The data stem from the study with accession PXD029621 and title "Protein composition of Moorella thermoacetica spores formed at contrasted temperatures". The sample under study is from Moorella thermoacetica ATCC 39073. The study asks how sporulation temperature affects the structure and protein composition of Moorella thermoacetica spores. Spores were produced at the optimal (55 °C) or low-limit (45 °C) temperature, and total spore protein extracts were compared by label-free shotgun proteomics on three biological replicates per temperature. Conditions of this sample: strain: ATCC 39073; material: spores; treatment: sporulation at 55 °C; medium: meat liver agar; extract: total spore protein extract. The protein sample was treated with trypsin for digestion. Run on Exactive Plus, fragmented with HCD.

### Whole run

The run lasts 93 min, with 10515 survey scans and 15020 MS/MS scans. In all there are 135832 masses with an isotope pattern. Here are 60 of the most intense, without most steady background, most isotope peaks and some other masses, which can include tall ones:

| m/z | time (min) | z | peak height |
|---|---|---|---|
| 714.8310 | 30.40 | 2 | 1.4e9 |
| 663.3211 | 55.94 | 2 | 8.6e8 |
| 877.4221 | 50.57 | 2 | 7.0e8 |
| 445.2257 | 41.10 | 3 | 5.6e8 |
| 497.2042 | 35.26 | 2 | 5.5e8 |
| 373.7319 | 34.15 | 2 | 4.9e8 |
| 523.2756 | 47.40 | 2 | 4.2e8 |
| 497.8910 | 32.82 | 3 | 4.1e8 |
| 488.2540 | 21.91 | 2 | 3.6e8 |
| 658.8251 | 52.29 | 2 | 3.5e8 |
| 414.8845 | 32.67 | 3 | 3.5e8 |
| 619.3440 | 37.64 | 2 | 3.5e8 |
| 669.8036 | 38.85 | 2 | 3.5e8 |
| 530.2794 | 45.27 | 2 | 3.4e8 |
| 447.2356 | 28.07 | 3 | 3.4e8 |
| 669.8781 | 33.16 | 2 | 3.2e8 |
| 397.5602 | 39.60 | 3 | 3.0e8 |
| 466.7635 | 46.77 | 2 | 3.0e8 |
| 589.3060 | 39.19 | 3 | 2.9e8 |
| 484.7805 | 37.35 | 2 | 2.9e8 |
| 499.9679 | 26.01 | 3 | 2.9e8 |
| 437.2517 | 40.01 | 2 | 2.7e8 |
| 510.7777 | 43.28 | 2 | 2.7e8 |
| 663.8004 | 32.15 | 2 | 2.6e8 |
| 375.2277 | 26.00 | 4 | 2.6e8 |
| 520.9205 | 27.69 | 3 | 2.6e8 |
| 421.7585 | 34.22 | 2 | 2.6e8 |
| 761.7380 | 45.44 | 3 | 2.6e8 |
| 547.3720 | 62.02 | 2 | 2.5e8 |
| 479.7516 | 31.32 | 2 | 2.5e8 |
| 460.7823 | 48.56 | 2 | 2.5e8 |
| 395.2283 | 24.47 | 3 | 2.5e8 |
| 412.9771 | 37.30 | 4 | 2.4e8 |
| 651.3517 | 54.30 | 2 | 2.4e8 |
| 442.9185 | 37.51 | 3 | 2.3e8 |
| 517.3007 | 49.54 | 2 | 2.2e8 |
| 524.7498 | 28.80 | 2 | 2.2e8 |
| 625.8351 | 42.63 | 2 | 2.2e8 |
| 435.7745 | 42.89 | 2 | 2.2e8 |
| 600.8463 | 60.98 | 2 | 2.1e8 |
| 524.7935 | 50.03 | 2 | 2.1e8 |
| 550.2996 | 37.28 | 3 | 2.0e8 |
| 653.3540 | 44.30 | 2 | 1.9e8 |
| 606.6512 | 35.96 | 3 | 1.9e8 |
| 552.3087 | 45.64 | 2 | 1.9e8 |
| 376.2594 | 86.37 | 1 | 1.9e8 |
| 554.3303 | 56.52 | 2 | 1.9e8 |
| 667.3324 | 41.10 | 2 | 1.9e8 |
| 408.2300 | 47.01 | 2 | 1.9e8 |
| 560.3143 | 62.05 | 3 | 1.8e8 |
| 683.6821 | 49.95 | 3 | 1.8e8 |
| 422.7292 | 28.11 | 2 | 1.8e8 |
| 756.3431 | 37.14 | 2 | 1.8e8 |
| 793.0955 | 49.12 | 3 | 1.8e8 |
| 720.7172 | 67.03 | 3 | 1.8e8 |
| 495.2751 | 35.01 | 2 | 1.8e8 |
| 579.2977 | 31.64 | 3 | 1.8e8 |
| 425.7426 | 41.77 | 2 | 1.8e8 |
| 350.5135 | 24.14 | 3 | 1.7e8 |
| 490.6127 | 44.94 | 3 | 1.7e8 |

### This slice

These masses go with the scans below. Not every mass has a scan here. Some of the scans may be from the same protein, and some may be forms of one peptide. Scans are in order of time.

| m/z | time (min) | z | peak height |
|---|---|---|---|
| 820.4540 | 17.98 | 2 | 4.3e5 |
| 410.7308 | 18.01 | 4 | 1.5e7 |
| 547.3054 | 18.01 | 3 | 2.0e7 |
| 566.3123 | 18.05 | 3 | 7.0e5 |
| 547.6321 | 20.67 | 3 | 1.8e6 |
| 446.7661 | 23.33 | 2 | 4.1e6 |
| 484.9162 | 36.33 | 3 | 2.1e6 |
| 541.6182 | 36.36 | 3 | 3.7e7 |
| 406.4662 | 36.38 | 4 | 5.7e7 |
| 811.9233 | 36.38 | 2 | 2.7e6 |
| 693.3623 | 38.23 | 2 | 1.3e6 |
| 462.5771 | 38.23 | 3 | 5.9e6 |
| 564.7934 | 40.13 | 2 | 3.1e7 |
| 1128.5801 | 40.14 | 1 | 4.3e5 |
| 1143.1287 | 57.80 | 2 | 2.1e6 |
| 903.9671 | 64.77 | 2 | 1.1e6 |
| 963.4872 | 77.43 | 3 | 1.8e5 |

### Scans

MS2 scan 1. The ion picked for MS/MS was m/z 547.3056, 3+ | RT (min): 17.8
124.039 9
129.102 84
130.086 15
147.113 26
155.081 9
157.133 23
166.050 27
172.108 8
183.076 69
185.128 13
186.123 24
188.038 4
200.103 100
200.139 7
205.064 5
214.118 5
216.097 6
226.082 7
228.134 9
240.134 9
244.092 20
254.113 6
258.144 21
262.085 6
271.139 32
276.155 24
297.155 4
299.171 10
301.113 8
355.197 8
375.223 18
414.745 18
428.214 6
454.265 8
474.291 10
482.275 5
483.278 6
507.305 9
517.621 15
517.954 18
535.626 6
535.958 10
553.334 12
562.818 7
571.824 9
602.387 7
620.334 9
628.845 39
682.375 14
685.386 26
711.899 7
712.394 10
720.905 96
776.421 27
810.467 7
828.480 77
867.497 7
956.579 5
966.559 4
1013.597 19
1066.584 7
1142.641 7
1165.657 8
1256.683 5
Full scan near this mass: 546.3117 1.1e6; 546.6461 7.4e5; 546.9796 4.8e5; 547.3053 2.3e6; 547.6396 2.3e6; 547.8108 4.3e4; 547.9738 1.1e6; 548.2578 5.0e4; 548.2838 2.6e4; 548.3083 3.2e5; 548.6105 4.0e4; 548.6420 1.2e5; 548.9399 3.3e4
Best match: AQALNEGKPEKVVEK
P(correct): 0.99
Next best: none
Peak labels: 147.11 = y1, 276.16 = y2, 375.22 = y3, 474.29 = y4, 602.39 = y5, 828.48 = y7, 414.75 = y7++, 956.58 = y8, 1013.60 = y9, 507.31 = y9++, 1142.64 = y10, 571.82 = y10++, 1256.68 = y11, 628.85 = y11++, 685.39 = y12++, 720.91 = y13++, 200.10 = b2, 271.14 = b3, 129.10 = y1-H2O, 130.09 = y1-NH3, 258.14 = y2-H2O, 810.47 = y7-H2O, 562.82 = y10-H2O++, 620.33 = y11-NH3++, 711.90 = y13-H2O++, 712.39 = y13-NH3++, 776.42 = y14-NH3++, 183.08 = b2-NH3, 254.11 = b3-NH3, 172.11 = a2, 157.13 = AL-CO internal, 185.13 = AL internal, 186.12 = GK internal, 200.14 = LN-CO internal, 216.10 = NE-CO internal, 226.08 = NE-H2O internal, 228.13 = LN internal, 244.09 = NE internal, 299.17 = ALN internal, 301.11 = NEG internal, 355.20 = KPE internal, 428.21 = ALNE internal, 454.27 = PEKV internal, 553.33 = PEKVV internal, 682.38 = PEKVVE internal

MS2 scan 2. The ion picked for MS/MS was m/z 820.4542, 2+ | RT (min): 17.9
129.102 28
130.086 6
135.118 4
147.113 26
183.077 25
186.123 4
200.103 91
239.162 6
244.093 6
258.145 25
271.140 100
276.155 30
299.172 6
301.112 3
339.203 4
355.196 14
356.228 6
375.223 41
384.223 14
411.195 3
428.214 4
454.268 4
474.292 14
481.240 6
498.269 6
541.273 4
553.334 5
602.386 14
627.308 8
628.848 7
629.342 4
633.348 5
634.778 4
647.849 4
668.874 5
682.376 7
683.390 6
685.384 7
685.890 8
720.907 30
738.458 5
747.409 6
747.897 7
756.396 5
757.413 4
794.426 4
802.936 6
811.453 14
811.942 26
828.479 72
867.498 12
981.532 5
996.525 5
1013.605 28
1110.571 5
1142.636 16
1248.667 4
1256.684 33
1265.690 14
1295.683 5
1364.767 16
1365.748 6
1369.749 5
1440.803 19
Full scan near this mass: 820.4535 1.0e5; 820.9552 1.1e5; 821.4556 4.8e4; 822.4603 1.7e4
The same neutral mass as scan 1, at another charge and at about the same time. Shared peaks include that scan's y5, y7, y9, y10, y11, y11++, y12++ and y13++.
Best match: AQALNEGKPEKVVEK
P(correct): 0.99
Next best: none
Peak labels: 147.11 = y1, 276.16 = y2, 375.22 = y3, 474.29 = y4, 602.39 = y5, 828.48 = y7, 1013.61 = y9, 1142.64 = y10, 1256.68 = y11, 628.85 = y11++, 1369.75 = y12, 685.38 = y12++, 1440.80 = y13, 720.91 = y13++, 200.10 = b2, 271.14 = b3, 384.22 = b4, 498.27 = b5, 627.31 = b6, 1265.69 = b12, 633.35 = b12++, 1364.77 = b13, 747.41 = b14++, 129.10 = y1-H2O, 130.09 = y1-NH3, 258.15 = y2-H2O, 183.08 = b2-NH3, 481.24 = b5-NH3, 794.43 = b8-H2O, 1248.67 = b12-NH3, 356.23 = a4, 811.45 = prec-H2O++, 811.94 = prec-NH3++, 186.12 = GK internal, 244.09 = NE internal, 299.17 = ALN internal, 301.11 = NEG internal, 355.20 = KPE internal, 428.21 = ALNE internal, 454.27 = PEKV internal, 553.33 = PEKVV internal, 682.38 = PEKVVE internal, 685.89 = y12++ iso1

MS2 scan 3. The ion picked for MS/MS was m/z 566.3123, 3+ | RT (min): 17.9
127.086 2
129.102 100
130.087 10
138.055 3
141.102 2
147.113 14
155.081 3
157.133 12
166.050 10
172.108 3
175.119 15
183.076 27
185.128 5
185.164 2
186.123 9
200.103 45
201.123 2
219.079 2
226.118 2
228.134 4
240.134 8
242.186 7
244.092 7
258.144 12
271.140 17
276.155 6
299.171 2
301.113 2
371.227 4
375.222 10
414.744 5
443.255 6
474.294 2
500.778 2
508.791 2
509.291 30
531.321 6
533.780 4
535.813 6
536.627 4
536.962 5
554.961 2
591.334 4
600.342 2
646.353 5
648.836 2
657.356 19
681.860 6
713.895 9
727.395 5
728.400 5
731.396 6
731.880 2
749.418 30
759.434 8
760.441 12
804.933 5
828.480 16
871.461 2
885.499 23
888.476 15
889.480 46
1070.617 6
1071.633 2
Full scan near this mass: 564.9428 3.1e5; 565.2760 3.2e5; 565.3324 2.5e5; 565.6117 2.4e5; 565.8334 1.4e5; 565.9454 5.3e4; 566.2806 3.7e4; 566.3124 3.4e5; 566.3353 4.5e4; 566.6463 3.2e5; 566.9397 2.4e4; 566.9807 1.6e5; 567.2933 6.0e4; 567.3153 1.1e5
Best match: AQALNEGK[+57.0215]PEKVVEK
P(correct): 0.35
Next best: AQALNEGKPEK[+57.0215]VVEK (0.25); AQALNEGKPE[+57.0215]KVVEK (0.15); something unlisted (0.25)
Same sequence; the site is what is uncertain.
Peak labels for the first candidate: 147.11 = y1, 276.16 = y2, 375.22 = y3, 474.29 = y4, 828.48 = y7, 414.74 = y7++, 1070.62 = y9, 535.81 = y9++, 657.36 = y11++, 713.90 = y12++, 749.42 = y13++, 200.10 = b2, 271.14 = b3, 129.10 = y1-H2O, 130.09 = y1-NH3, 258.14 = y2-H2O, 591.33 = y10-H2O++, 648.84 = y11-NH3++, 804.93 = y14-NH3++, 183.08 = b2-NH3, 172.11 = a2, 299.17 = ALN internal, 301.11 = NEG internal

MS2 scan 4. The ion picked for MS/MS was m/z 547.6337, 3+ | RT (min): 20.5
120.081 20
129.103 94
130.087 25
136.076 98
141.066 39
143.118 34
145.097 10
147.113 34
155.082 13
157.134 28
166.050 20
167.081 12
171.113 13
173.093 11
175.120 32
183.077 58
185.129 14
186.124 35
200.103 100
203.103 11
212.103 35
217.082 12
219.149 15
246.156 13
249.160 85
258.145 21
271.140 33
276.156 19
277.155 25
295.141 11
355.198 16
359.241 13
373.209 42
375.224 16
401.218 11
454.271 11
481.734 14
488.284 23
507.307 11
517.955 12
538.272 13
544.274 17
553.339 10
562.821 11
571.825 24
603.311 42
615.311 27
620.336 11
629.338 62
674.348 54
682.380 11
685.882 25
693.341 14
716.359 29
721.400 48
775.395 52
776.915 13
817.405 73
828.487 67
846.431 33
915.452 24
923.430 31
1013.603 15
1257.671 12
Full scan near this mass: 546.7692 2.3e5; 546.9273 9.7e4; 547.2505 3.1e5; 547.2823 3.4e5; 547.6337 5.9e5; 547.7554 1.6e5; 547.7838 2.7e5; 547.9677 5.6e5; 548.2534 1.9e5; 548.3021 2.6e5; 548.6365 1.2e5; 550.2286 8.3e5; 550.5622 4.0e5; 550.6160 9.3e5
Relative to scan 1, the neutral mass is about 0.98 Da heavier. Recurring here: scan 1's b3, y1, y2, y3, y7, y9, y9++ and y10++. Moved by the same mass, divided by the ion's charge: scan 1's y11 to 1257.67, y11++ to 629.34, y12++ to 685.88, y13++ to 721.40.
Best match: AQALN[+0.9840]EGKPEKVVEK
P(correct): 0.99
Next best: none
Peak labels: 147.11 = y1, 276.16 = y2, 375.22 = y3, 828.49 = y7, 1013.60 = y9, 507.31 = y9++, 571.83 = y10++, 1257.67 = y11, 629.34 = y11++, 685.88 = y12++, 721.40 = y13++, 200.10 = b2, 271.14 = b3, 129.10 = y1-H2O, 130.09 = y1-NH3, 258.15 = y2-H2O, 562.82 = y10-H2O++, 620.34 = y11-H2O++, 776.92 = y14-NH3++, 183.08 = b2-NH3, 355.20 = KPE internal, 553.34 = PEKVV internal, 682.38 = PEKVVE internal

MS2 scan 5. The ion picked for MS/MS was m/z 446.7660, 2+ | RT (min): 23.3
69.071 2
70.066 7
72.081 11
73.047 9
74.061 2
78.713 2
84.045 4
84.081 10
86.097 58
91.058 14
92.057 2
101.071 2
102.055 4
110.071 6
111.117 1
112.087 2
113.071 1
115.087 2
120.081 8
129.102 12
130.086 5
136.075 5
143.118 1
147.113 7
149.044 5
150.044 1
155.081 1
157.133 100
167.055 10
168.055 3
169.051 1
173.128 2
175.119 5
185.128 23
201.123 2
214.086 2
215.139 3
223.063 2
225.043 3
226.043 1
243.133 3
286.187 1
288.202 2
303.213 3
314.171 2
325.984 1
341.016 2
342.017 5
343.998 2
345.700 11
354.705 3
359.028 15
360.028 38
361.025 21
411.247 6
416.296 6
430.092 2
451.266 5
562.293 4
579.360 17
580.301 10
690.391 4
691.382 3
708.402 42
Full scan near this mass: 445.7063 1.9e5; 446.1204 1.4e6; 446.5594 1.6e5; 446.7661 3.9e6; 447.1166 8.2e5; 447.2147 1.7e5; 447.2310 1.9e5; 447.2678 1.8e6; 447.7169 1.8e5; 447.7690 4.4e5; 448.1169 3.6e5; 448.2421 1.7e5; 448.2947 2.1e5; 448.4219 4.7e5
Best match: AIEYLRK
P(correct): 0.99
Next best: none
Peak labels: 147.11 = y1, 303.21 = y2, 416.30 = y3, 579.36 = y4, 708.40 = y5, 354.71 = y5++, 411.25 = y6++, 185.13 = b2, 314.17 = b3, 129.10 = y1-H2O, 130.09 = y1-NH3, 286.19 = y2-NH3, 690.39 = y5-H2O, 691.38 = y5-NH3, 345.70 = y5-H2O++, 157.13 = a2, 215.14 = IE-CO internal, 243.13 = IE internal, 562.29 = EYLR internal, 84.05 = imm E-H2O, 84.08 = imm K-NH3, 86.10 = imm L/I, 102.06 = imm E, 112.09 = imm R-NH3, 136.08 = imm Y

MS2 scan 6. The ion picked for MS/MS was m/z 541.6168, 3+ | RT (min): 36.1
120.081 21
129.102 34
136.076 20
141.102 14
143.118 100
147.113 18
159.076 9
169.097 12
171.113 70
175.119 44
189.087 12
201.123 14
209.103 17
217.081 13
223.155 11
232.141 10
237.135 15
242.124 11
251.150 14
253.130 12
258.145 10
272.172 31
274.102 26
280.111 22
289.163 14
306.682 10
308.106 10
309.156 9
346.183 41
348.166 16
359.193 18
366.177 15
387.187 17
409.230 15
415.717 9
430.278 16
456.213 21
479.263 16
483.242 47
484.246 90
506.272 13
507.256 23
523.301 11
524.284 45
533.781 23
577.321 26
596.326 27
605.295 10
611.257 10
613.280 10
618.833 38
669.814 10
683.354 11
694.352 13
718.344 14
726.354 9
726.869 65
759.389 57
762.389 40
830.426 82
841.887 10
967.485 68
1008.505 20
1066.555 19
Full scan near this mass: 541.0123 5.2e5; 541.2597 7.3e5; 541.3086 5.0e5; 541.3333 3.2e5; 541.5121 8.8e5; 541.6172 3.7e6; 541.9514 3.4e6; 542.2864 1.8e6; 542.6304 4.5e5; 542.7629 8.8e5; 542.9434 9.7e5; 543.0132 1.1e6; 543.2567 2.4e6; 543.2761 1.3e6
Best match: VASEGLVHAYIHGGGR
P(correct): 0.99
Next best: none
Peak labels: 175.12 = y1, 232.14 = y2, 289.16 = y3, 346.18 = y4, 483.24 = y5, 242.12 = y5++, 596.33 = y6, 759.39 = y7, 830.43 = y8, 415.72 = y8++, 967.49 = y9, 484.25 = y9++, 1066.56 = y10, 533.78 = y10++, 618.83 = y12++, 683.35 = y13++, 726.87 = y14++, 762.39 = y15++, 171.11 = b2, 258.15 = b3, 387.19 = b4, 143.12 = a2, 359.19 = a4, 159.08 = AS internal, 189.09 = SE-CO internal, 209.10 = HA internal, 217.08 = SE internal, 223.16 = IH-CO internal, 237.14 = VH internal, 251.15 = IH internal, 274.10 = SEG internal, 136.08 = imm Y

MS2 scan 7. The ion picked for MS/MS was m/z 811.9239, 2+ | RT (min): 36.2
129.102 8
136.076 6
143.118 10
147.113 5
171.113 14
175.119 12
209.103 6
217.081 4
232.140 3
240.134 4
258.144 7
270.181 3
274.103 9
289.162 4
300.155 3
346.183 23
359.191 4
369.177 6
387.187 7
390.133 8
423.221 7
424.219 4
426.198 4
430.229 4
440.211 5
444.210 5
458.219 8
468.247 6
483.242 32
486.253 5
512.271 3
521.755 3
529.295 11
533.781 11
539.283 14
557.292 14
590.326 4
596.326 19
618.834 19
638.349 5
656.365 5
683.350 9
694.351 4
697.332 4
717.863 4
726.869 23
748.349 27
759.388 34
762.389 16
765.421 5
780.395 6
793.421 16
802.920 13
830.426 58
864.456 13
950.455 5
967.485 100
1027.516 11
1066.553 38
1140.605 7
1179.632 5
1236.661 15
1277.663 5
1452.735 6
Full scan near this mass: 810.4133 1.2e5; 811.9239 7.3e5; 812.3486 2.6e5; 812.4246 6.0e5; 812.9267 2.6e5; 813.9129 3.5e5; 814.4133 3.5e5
The same neutral mass as scan 6, at another charge and at about the same time. Recurring here: scan 6's y8, y9, y10, y10++, y12++, y13++, y14++ and y15++.
Best match: VASEGLVHAYIHGGGR
P(correct): 0.99
Next best: none
Peak labels: 175.12 = y1, 232.14 = y2, 289.16 = y3, 346.18 = y4, 483.24 = y5, 596.33 = y6, 759.39 = y7, 830.43 = y8, 967.49 = y9, 1066.55 = y10, 533.78 = y10++, 1179.63 = y11, 590.33 = y11++, 1236.66 = y12, 618.83 = y12++, 683.35 = y13++, 1452.74 = y14, 726.87 = y14++, 762.39 = y15++, 171.11 = b2, 258.14 = b3, 387.19 = b4, 444.21 = b5, 557.29 = b6, 656.37 = b7, 793.42 = b8, 864.46 = b9, 1027.52 = b10, 1140.61 = b11, 1277.66 = b12, 950.46 = y9-NH3, 717.86 = y14-H2O++, 240.13 = b3-H2O, 369.18 = b4-H2O, 426.20 = b5-H2O, 539.28 = b6-H2O, 638.35 = b7-H2O, 143.12 = a2, 359.19 = a4, 529.30 = a6, 765.42 = a8, 802.92 = prec-H2O++, 209.10 = HA internal, 217.08 = SE internal, 270.18 = GLV internal, 274.10 = SEG internal, 300.16 = EGL internal, 136.08 = imm Y

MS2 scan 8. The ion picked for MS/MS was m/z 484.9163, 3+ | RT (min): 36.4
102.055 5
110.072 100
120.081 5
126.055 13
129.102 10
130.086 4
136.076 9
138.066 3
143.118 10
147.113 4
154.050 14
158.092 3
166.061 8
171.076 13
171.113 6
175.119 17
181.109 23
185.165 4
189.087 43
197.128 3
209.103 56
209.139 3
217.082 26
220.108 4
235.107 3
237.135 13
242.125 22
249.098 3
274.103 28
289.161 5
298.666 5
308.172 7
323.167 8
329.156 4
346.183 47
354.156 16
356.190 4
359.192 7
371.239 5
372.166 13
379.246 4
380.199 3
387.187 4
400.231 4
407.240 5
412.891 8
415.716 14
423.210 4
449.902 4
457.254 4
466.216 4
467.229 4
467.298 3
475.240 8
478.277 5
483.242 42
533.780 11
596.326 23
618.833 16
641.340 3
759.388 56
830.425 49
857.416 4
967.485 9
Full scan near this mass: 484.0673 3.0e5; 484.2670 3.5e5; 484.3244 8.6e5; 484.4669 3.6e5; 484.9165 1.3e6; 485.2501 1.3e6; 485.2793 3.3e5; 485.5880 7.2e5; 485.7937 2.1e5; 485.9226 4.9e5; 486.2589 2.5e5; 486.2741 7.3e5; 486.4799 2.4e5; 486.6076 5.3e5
Against scan 6, this peptide measures about 170.10 Da lighter. The two peak together, so the shorter may have broken off the longer in the ion source. The peaks in common include that scan's y5++, y6, y7, y8, y8++, y9, y10++ and y12++. Shifted by that mass: scan 6's b4 to 217.08 (b2 here).
Best match: SEGLVHAYIHGGGR
P(correct): 0.99
Next best: none
Peak labels: 175.12 = y1, 289.16 = y3, 346.18 = y4, 483.24 = y5, 242.13 = y5++, 596.33 = y6, 298.67 = y6++, 759.39 = y7, 380.20 = y7++, 830.43 = y8, 415.72 = y8++, 967.49 = y9, 533.78 = y10++, 618.83 = y12++, 412.89 = y12+++, 217.08 = b2, 274.10 = b3, 387.19 = b4, 857.42 = b8, 158.09 = y1-NH3, 329.16 = y4-NH3, 466.22 = y5-NH3, 189.09 = a2, 359.19 = a4, 143.12 = GL-CO internal, 171.11 = GL internal, 181.11 = HA-CO internal, 209.10 = HA internal, 209.14 = VH-CO internal, 235.11 = AY internal, 237.14 = VH internal, 308.17 = VHA internal, 372.17 = HAY internal, 407.24 = GLVH internal, 102.06 = imm E, 110.07 = imm H, 136.08 = imm Y

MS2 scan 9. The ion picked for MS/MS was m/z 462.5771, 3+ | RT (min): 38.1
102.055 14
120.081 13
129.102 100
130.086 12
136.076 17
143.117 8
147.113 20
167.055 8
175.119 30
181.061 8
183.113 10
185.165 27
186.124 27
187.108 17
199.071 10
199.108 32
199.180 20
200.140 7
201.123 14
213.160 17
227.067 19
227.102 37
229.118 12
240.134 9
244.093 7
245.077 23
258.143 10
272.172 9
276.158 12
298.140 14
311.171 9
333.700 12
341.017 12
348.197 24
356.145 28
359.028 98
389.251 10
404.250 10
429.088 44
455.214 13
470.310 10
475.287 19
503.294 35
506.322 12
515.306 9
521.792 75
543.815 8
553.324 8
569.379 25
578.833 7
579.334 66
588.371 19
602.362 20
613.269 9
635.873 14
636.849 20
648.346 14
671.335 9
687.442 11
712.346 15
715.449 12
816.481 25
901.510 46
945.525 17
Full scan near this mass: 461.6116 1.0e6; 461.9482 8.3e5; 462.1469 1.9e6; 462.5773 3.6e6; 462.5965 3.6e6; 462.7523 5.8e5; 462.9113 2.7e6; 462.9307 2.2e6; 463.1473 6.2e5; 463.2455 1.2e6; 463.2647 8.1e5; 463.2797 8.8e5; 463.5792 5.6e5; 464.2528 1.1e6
Best match: EDVPEEVLAKEK
P(correct): 0.99
Next best: none
Peak labels: 147.11 = y1, 276.16 = y2, 404.25 = y3, 475.29 = y4, 588.37 = y5, 687.44 = y6, 816.48 = y7, 945.53 = y8, 521.79 = y9++, 348.20 = y9+++, 245.08 = b2, 129.10 = y1-H2O, 130.09 = y1-NH3, 258.14 = y2-H2O, 227.07 = b2-H2O, 102.06 = a1, 356.15 = PEE internal, 455.21 = VPEE internal
Probable co-eluting peptide: IDAGKGEIVNLTR/3 at m/z 462.60, with 175.12 = y1, 229.12 = b2, 389.25 = y3, 503.29 = y4, 602.36 = y5, 671.34 = b7, 715.45 = y6, 901.51 = y8

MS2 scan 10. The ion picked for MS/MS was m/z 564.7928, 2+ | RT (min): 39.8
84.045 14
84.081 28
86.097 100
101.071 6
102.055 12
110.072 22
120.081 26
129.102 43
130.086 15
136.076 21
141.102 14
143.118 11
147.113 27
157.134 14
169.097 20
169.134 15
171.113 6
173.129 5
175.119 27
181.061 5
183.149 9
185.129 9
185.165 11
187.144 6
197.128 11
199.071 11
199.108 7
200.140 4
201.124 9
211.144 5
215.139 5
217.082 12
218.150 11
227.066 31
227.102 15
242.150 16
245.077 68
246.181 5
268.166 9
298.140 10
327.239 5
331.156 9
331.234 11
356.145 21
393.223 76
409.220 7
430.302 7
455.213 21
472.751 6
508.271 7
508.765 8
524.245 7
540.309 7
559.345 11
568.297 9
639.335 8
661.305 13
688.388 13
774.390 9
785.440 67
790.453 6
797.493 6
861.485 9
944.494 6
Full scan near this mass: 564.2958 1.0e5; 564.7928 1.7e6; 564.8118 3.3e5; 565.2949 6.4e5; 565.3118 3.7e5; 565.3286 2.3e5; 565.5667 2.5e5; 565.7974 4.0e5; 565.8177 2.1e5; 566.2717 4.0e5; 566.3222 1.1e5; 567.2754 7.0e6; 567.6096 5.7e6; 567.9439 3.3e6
Compared with scan 9, the neutral mass is about 257.14 Da lighter. Shared peaks include scan 9's b2 and y1. Shifted by that mass: that scan's y4 to 218.15 (y2 here), y5 to 331.23 (y3 here), y6 to 430.30 (y4 here), y7 to 559.35 (y5 here), y8 to 688.39 (y6 here).
Best match: EDVPEEVLAK
P(correct): 0.99
Next best: none
Peak labels: 147.11 = y1, 218.15 = y2, 331.23 = y3, 430.30 = y4, 559.35 = y5, 688.39 = y6, 785.44 = y7, 393.22 = y7++, 245.08 = b2, 129.10 = y1-H2O, 130.09 = y1-NH3, 200.14 = y2-H2O, 201.12 = y2-NH3, 227.07 = b2-H2O, 102.06 = a1, 217.08 = a2, 157.13 = LA-CO internal, 169.13 = VP-CO internal, 185.13 = LA internal, 197.13 = VP internal, 199.11 = PE-CO internal, 227.10 = PE internal, 356.15 = PEE internal, 455.21 = VPEE internal, 568.30 = PEEVL internal, 639.34 = PEEVLA internal, 84.05 = imm E-H2O, 84.08 = imm K-NH3, 86.10 = imm L/I

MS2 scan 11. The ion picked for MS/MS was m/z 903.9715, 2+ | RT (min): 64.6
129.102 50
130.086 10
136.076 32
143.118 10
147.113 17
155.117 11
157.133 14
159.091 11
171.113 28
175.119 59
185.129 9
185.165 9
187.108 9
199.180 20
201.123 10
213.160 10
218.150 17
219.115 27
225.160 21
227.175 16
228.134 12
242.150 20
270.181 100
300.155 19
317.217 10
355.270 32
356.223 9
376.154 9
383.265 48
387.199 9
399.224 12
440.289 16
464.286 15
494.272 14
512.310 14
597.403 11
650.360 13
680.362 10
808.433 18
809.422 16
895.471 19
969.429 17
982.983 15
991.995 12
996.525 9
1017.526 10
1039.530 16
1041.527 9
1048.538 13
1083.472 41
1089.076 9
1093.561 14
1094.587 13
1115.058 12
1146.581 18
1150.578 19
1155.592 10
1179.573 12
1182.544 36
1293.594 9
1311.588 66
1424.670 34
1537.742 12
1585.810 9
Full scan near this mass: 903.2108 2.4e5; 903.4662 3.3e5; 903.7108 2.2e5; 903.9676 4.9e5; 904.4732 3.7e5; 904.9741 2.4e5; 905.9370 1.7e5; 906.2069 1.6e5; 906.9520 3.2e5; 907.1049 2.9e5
Best match: IGVLIEVNC[+57.0215]ETDFVAK
P(correct): 0.99
Next best: none
Peak labels: 147.11 = y1, 218.15 = y2, 317.22 = y3, 464.29 = y4, 680.36 = y6, 969.43 = y8, 1083.47 = y9, 1182.54 = y10, 1311.59 = y11, 1424.67 = y12, 1537.74 = y13, 171.11 = b2, 270.18 = b3, 383.27 = b4, 129.10 = y1-H2O, 130.09 = y1-NH3, 201.12 = y2-NH3, 143.12 = a2, 355.27 = a4, 185.17 = VL-CO internal, 199.18 = LI-CO internal, 213.16 = VL internal, 227.18 = LI internal

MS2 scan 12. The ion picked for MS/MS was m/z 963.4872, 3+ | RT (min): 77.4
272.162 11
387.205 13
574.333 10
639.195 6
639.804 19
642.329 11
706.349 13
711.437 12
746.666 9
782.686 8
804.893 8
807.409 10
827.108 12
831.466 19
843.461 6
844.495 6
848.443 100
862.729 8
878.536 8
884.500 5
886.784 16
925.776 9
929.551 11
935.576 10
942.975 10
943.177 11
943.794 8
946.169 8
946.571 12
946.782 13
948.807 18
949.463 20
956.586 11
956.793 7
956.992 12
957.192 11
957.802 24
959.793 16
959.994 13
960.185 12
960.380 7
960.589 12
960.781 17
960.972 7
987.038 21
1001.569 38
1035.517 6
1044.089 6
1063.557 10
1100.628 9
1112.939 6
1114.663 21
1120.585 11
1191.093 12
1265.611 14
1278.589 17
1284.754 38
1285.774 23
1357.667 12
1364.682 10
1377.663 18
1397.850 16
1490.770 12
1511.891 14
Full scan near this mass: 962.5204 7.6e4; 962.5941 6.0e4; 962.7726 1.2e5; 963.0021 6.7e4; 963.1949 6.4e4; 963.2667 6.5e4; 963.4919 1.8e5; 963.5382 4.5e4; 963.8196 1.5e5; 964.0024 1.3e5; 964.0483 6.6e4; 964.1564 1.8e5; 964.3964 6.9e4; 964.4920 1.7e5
Best match: TEDFRDLVHNLAMQVAASRPEYVAR
P(correct): 0.60
Next best: something unlisted (0.40)
Peak labels: 956.99 = y17++, 1120.59 = y20++, 848.44 = y22+++, 886.78 = y23+++, 706.35 = b12++, 1191.09 = b21++, 1357.67 = b24++, 957.80 = prec-NH3+++

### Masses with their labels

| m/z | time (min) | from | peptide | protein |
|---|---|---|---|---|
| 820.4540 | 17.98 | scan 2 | AQALNEGKPEKVVEK | tsf |
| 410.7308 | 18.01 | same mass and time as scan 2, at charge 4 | AQALNEGKPEKVVEK | tsf |
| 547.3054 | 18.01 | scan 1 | AQALNEGKPEKVVEK | tsf |
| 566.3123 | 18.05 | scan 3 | AQALNEGK[+57.0215]PEKVVEK (only a guess) | tsf, if the peptide is right |
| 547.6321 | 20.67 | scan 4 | AQALN[+0.9840]EGKPEKVVEK | tsf |
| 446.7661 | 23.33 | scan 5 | AIEYLRK | tsf |
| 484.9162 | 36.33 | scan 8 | SEGLVHAYIHGGGR | tsf |
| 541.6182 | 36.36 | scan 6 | VASEGLVHAYIHGGGR | tsf |
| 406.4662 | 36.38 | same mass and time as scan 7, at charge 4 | VASEGLVHAYIHGGGR | tsf |
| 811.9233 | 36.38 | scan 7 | VASEGLVHAYIHGGGR | tsf |
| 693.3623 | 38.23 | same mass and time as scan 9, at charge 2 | EDVPEEVLAKEK | tsf |
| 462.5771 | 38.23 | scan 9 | EDVPEEVLAKEK | tsf |
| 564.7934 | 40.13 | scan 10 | EDVPEEVLAK | tsf |
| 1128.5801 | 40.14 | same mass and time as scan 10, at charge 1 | EDVPEEVLAK | tsf |
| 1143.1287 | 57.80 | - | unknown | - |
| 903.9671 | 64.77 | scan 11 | IGVLIEVNC[+57.0215]ETDFVAK | tsf |
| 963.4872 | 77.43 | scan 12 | TEDFRDLVHNLAMQVAASRPEYVAR (uncertain) | tsf, if the peptide is right |

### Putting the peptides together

- Scans 1, 2, 4, 5, 6, 7, 8, 9, 10 and 11: 7 peptides of Elongation factor Ts (tsf, Q2RJP2). These scans cover residues 35-41, 54-85, 111-122 and 127-141 of its 203 residues. Scans 3 and 12 may belong here too.